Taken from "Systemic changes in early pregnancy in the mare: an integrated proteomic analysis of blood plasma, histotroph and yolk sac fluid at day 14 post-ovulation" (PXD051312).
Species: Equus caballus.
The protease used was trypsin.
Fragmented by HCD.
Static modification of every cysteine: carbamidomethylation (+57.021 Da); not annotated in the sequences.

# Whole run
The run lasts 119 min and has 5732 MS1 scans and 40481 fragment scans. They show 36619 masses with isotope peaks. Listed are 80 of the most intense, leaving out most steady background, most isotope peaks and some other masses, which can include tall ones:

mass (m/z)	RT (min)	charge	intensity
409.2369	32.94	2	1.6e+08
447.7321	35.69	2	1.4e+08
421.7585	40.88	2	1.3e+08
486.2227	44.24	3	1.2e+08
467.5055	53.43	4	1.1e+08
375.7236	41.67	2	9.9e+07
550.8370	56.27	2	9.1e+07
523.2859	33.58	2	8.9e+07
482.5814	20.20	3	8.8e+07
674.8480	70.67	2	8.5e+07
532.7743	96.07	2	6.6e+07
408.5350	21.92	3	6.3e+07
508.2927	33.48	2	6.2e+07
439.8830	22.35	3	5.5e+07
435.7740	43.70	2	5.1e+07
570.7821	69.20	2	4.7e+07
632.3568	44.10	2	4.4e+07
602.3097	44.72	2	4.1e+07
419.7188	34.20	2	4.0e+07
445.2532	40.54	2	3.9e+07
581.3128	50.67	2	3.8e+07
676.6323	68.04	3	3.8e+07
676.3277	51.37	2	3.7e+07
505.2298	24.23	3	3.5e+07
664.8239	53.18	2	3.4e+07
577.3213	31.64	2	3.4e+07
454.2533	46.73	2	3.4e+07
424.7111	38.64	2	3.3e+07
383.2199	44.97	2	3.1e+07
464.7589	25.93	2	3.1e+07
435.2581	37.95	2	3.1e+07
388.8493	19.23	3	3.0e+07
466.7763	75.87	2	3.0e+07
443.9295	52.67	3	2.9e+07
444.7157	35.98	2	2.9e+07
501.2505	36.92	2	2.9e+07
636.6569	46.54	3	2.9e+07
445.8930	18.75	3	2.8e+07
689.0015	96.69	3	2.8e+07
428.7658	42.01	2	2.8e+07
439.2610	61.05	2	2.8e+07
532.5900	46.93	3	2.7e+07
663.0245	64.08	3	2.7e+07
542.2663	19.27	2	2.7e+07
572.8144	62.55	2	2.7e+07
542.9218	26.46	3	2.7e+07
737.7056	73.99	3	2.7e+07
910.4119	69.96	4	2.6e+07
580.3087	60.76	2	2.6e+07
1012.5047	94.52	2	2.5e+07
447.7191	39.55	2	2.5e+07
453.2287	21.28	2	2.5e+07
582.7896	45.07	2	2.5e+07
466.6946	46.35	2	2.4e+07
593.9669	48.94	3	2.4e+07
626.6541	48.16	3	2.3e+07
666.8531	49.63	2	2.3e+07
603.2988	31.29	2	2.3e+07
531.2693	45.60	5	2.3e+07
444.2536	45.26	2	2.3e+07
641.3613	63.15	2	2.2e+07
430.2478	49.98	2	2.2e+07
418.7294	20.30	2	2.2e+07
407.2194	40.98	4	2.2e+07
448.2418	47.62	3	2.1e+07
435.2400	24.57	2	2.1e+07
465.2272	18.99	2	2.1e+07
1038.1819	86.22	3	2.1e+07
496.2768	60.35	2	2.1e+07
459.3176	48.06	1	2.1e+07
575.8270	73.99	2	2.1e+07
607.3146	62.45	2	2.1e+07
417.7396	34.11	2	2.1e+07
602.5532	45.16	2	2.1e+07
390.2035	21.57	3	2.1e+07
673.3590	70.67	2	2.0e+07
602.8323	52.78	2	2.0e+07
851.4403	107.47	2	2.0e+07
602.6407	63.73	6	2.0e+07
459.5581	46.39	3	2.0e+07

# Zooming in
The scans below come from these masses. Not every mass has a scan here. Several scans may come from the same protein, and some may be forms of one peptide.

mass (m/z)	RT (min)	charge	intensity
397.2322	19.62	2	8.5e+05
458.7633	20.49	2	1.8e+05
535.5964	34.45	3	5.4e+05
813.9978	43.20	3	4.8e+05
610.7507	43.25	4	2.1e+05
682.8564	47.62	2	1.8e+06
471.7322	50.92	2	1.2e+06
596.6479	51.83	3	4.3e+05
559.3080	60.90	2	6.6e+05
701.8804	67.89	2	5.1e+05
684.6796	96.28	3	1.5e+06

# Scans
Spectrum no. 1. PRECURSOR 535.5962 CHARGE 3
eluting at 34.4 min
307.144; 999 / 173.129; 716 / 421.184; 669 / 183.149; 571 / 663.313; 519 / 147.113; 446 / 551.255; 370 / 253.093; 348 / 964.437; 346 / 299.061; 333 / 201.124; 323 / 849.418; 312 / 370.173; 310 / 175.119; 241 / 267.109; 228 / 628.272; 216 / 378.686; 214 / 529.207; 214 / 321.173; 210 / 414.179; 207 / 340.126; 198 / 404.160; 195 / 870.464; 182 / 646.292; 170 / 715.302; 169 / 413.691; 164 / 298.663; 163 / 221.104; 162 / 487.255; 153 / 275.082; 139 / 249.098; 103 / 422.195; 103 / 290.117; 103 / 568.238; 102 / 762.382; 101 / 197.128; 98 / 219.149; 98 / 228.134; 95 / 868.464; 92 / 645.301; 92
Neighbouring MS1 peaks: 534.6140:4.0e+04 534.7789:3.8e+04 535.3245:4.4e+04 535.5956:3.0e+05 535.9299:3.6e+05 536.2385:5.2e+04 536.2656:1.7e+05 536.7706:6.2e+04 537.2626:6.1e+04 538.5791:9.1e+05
Fragment ions:
y(1) +K	147.113
y(2) +C	307.144
y(3) +N	421.184
y(5) +EL	663.313
y(6) +V	762.382
y(7) +S	849.418
y(8) +D	964.437
y(9)++ +H	551.255
b(5)++	321.173
b(6)++ +D	378.686
y(2)-NH3	290.117
y(3)-NH3	404.160
y(5)-H2O	645.301
y(5)-NH3	646.292
b(4)-NH3	487.255
b(6)-NH3++	370.173
b(7)-NH3++	413.691
internal-LN	228.134
internal-EH-H2O	249.098
internal-HD	253.093
internal-EH	267.109
internal-NC	275.082
internal-HDS	340.126
internal-FEH	414.179
internal-FEHD	529.207
Leading candidate: KVFEHDSVELNCK
Certainty: 99%
From: S-formylglutathione hydrolase (ESD, F6XS05)

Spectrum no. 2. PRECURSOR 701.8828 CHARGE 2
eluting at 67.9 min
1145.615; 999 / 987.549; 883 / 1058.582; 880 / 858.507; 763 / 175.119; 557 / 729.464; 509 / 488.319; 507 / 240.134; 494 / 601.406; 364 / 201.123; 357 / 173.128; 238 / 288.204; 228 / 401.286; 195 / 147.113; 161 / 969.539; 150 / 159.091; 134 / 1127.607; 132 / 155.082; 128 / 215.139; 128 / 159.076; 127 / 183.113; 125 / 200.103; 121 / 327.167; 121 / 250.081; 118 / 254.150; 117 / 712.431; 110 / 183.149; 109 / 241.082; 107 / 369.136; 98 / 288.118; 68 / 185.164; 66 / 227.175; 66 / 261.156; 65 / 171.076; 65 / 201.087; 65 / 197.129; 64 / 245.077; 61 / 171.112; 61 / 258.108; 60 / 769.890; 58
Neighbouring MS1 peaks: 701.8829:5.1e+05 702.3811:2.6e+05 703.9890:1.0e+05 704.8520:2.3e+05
Fragment ions:
y(1) +R	175.119
y(2) +I	288.204
y(3) +L	401.286
y(4) +S	488.319
y(5) +L	601.406
y(6) +Q	729.464
y(7) +E	858.507
y(8) +E	987.549
y(9) +A	1058.582
y(10) +S	1145.615
y(6)-NH3	712.431
y(8)-H2O	969.539
y(10)-H2O	1127.607
b(3)-H2O	240.134
b(4)-H2O	327.167
internal-SA	159.076
internal-SL-CO	173.128
internal-SL-H2O	183.113
internal-AE	201.087
internal-SL	201.123
internal-LI	227.175
internal-EQ	258.108
internal-SAE	288.118
Leading candidate: GSLSAEEQLSLIR
Certainty: 99%
From: 3-hydroxyacyl-CoA dehydrogenase NAD binding domain-containing protein (CRYL1, A0A3Q2LSP0)

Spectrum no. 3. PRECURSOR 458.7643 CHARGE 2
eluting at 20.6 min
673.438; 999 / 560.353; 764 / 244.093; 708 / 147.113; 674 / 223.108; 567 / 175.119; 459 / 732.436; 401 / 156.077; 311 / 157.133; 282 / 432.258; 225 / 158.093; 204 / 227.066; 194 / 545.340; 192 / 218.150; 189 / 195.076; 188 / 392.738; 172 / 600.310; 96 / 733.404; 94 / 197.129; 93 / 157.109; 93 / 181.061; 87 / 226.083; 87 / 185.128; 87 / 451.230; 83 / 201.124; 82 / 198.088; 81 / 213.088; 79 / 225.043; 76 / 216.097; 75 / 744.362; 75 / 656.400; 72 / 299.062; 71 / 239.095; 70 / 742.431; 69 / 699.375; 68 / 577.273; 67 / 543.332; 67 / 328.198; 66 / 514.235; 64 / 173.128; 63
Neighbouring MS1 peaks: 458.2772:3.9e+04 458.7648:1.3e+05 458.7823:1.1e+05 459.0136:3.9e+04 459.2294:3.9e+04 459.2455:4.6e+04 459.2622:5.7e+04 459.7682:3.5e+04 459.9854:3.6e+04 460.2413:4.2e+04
Fragment ions:
y(1) +K	147.113
y(2) +A	218.150
y(5) +SRV	560.353
y(6) +I	673.438
b(2) +DQ	244.093
b(5) +ISR	600.310
b(6) +V	699.375
y(2)-NH3	201.124
y(7)-NH3++	392.738
b(2)-H2O	226.083
b(2)-NH3	227.066
a(2)	216.097
Leading candidate: DQISRVAK
Certainty: 99%
From: Eukaryotic peptide chain release factor subunit 1 (ETF1, F6PU05)

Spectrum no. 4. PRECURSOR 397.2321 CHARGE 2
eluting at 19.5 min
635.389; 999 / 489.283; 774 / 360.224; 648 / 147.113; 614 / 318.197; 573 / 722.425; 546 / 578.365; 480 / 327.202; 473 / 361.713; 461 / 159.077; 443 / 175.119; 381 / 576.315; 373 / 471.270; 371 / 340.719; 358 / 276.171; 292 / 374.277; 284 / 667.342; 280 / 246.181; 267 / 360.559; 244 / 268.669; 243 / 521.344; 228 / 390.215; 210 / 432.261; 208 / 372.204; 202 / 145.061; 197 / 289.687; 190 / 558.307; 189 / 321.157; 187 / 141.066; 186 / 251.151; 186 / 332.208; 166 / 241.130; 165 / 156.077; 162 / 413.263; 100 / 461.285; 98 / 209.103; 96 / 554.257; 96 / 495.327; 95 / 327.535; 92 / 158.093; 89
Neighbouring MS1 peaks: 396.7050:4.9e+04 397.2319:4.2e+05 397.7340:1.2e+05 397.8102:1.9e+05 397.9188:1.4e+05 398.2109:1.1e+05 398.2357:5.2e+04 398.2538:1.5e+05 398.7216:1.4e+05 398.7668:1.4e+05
Fragment ions:
y(1) +K	147.113
y(2) +V	246.181
y(3) +K	374.277
y(4) +F	521.344
y(5) +G	578.365
y(5)++	289.687
y(6) +G	635.389
y(6)++	318.197
y(7) +S	722.425
y(7)++	361.713
b(2) +AS	159.077
b(2)-H2O	141.066
internal-SG	145.061
internal-FK	276.171
internal-GGFK	390.215
internal-GFKV	432.261
Leading candidate: ASGGFKVK
Certainty: 99%
From: 3-hydroxyacyl-CoA dehydrogenase NAD binding domain-containing protein (CRYL1, A0A3Q2LSP0)

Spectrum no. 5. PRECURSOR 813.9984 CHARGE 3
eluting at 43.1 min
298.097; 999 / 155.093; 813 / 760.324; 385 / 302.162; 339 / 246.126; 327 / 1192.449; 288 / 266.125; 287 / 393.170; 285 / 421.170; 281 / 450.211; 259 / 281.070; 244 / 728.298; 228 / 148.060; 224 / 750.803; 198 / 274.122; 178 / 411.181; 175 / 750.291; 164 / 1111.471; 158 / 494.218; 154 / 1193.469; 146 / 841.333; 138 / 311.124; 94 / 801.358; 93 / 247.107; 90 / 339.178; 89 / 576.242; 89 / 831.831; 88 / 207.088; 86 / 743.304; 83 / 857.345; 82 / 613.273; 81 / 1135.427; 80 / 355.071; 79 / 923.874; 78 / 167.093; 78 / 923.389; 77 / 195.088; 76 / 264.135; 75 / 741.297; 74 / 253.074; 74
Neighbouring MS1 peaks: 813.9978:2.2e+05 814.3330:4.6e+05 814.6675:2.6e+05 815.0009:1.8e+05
Fragment ions:
y(1) +E	148.060
y(2) +Y	311.124
y(4) +HQ	576.242
y(6) +PS	760.324
y(7) +Y	923.389
y(9) +ST	1111.471
b(2) +HC	298.097
b(3) +L	411.181
b(5) +TT	613.273
b(6) +D	728.298
b(7) +E	857.345
b(9) +YD	1135.427
b(10) +G	1192.449
y(3)-H2O	421.170
y(6)-NH3	743.304
b(3)-H2O	393.170
b(4)-H2O	494.218
b(13)-H2O++	750.291
b(14)-H2O++	831.831
b(16)-H2O++	923.874
internal-GH-CO	167.093
internal-GH	195.088
internal-CL-CO	246.126
internal-HQ	266.125
internal-CL	274.122
internal-PSHQ	450.211
Leading candidate: HCLTTDEYDGHSTYPSHQYE
Certainty: 99%
From: Biliverdin reductase B (BLVRB, F7D2D9)

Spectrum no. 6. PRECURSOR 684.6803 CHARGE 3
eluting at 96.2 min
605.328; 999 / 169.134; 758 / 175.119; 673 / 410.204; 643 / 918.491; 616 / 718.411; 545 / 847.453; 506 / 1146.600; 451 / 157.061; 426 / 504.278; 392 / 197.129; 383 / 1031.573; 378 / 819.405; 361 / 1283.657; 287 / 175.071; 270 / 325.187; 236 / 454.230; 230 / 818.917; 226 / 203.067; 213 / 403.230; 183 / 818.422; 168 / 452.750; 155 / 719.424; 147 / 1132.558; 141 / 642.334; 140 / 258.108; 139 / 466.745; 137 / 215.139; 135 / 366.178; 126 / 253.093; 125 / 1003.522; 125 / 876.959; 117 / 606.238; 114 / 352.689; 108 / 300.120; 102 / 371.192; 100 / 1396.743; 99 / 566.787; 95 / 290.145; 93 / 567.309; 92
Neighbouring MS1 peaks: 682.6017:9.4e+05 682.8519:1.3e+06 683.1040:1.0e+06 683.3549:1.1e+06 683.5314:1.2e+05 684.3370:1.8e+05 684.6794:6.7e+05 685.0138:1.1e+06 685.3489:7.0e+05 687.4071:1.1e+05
Fragment ions:
y(1) +R	175.119
y(2) +D	290.145
y(3) +L	403.230
y(4) +T	504.278
y(5) +T	605.328
y(6) +I	718.411
y(7) +E	847.453
y(8) +A	918.491
y(9) +L	1031.573
y(10) +D	1146.600
y(11) +H	1283.657
y(11)++	642.334
y(12) +L	1396.743
y(15)++ +VQE	876.959
b(2) +SD	203.067
b(3) +P	300.120
y(14)-H2O++	818.422
y(14)-NH3++	818.917
a(2)	175.071
internal-PV-CO	169.134
internal-PV	197.129
internal-IT	215.139
internal-HD	253.093
internal-QE	258.108
internal-PVQ	325.187
internal-LHD	366.178
internal-QEL	371.192
internal-PVQE	454.230
Leading candidate: SDPVQELHDLAEITTLDR
Certainty: 99%
From: Endoplasmic reticulum resident protein 44 (ERP44, A0A9L0SY49)

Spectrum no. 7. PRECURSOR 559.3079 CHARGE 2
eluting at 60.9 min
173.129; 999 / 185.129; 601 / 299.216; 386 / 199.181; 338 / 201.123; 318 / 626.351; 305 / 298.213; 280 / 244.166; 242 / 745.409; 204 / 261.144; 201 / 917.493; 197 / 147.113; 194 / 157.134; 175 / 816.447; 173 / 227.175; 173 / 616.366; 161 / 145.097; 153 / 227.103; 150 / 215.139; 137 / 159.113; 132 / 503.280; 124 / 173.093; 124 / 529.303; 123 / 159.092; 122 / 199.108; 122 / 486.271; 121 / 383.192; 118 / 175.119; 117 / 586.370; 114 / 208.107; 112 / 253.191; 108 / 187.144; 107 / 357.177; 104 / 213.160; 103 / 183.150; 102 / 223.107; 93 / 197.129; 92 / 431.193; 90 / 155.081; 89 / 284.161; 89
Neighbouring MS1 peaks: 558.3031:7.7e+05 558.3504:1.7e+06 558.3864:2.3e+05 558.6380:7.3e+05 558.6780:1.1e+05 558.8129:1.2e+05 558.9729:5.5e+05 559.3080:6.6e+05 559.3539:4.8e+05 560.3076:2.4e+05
Fragment ions:
y(1) +K	147.113
y(4) +DQL	503.280
y(5) +I	616.366
y(6) +E	745.409
y(7) +A	816.447
y(8) +T	917.493
b(2) +SL	201.123
b(3)-H2O	284.161
a(2)	173.129
internal-IDQ	357.177
Leading candidate: SLTAEIDQLK
Certainty: 99%
From: Arginine--tRNA ligase, cytoplasmic (RARS1, A0A9L0SLE7)

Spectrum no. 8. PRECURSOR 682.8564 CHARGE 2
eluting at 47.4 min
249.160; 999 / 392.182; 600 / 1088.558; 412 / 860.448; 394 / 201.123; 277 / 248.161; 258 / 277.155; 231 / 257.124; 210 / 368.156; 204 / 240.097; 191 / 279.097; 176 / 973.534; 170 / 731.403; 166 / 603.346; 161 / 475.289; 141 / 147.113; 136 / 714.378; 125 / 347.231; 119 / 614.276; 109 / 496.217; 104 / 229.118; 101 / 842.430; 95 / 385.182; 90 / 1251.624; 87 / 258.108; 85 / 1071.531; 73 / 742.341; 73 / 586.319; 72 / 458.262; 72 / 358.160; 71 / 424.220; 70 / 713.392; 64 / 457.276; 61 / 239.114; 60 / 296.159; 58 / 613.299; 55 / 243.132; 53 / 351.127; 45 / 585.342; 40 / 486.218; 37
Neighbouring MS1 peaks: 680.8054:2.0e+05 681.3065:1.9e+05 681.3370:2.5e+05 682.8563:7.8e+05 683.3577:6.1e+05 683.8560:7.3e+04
Fragment ions:
y(1) +K	147.113
y(2) +T	248.161
y(3) +V	347.231
y(4) +Q	475.289
y(5) +Q	603.346
y(6) +Q	731.403
y(7) +E	860.448
y(8) +I	973.534
y(9) +D	1088.558
y(10) +Y	1251.624
b(2) +LY	277.155
b(3) +D	392.182
y(4)-H2O	457.276
y(4)-NH3	458.262
y(5)-NH3	586.319
y(6)-H2O	713.392
y(6)-NH3	714.378
y(7)-H2O	842.430
y(9)-NH3	1071.531
a(2)	249.160
internal-VT	201.123
internal-DI	229.118
internal-EQ-H2O	240.097
internal-IE	243.132
internal-QQ	257.124
internal-EQ	258.108
internal-YD	279.097
internal-DIE	358.160
internal-QQQ	385.182
internal-DIEQ	486.218
Leading candidate: LYDIEQQQVTK
Certainty: 99%
From: 3-hydroxyacyl-CoA dehydrogenase NAD binding domain-containing protein (CRYL1, A0A3Q2LSP0)

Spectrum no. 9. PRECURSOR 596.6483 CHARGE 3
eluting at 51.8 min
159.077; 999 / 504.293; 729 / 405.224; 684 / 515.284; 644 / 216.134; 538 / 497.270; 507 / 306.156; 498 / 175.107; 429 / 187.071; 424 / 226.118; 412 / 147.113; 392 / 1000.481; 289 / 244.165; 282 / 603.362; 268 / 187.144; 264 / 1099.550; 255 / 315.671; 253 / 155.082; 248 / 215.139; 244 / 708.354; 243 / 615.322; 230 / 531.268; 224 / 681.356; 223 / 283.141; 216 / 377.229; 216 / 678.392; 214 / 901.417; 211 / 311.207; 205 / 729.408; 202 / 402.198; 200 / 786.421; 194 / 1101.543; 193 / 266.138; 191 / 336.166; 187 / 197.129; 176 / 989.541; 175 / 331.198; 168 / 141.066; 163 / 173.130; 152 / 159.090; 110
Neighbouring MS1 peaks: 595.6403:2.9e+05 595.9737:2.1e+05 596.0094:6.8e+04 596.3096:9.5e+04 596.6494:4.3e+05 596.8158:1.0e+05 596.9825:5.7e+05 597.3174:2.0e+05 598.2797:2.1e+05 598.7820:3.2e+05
Fragment ions:
y(2) +VG	175.107
y(7)	678.392
b(2) +DA	187.071
b(4) +SK	402.198
b(5) +L	515.284
b(14)++	708.354
b(5)-H2O	497.270
b(7)-H2O	681.356
a(2)	159.077
internal-GPQ	283.141
internal-PAH	306.156
internal-PAHV	405.224
internal-PAHVV	504.293
internal-PQPAH	531.268
internal-PAHVVV	603.362
Leading candidate: DASKLPSEGPQPAHVVVG
Certainty: 90%
From: Biliverdin reductase B (BLVRB, F7D2D9)

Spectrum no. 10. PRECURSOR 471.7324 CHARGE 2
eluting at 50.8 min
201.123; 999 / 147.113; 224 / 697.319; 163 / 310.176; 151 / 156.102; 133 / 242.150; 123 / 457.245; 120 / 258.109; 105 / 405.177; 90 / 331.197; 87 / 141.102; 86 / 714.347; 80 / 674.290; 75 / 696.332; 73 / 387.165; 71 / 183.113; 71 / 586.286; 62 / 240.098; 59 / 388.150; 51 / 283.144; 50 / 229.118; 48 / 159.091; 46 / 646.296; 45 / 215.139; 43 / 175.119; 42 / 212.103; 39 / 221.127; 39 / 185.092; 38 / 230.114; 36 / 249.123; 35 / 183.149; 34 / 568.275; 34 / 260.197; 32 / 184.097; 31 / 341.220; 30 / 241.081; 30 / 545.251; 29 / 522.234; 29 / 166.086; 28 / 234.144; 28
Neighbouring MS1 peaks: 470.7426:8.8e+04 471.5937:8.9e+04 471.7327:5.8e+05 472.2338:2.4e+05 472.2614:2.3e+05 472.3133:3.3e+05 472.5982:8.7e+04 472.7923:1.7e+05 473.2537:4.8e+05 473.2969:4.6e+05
Fragment ions:
y(1) +K	147.113
y(2) +Y	310.176
y(3) +F	457.245
y(4) +E	586.286
y(5) +Q	714.347
b(2) +DI	229.118
y(4)-H2O	568.275
y(5)-H2O	696.332
y(5)-NH3	697.319
a(2)	201.123
internal-QE-CO	230.114
internal-QE-H2O	240.098
internal-IQ	242.150
internal-QE	258.109
internal-QEF-H2O	387.165
internal-QEF	405.177
Leading candidate: DIQEFYK
Certainty: 98%
From: Tetraspanin (CD9, A0A9L0RYK0)

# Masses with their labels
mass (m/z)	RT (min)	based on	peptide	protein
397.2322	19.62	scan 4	ASGGFKVK	CRYL1
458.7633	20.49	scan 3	DQISRVAK	ETF1
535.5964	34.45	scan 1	KVFEHDSVELNCK	ESD
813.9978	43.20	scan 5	HCLTTDEYDGHSTYPSHQYE	BLVRB
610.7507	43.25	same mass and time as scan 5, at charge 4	HCLTTDEYDGHSTYPSHQYE	BLVRB
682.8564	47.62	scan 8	LYDIEQQQVTK	CRYL1
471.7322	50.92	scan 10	DIQEFYK	CD9
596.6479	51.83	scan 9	DASKLPSEGPQPAHVVVG	BLVRB
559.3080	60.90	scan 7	SLTAEIDQLK	RARS1
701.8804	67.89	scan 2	GSLSAEEQLSLIR	CRYL1
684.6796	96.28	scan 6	SDPVQELHDLAEITTLDR	ERP44

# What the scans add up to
- Scans 2, 4 and 8: 3 peptides of 3-hydroxyacyl-CoA dehydrogenase NAD binding domain-containing protein (CRYL1, A0A3Q2LSP0). These scans cover residues 26-44 and 77-89 of its 144 residues.
- Scans 5 and 9: 2 peptides of Biliverdin reductase B (BLVRB, F7D2D9). These scans cover residues 52-69 and 204-223 of its 223 residues.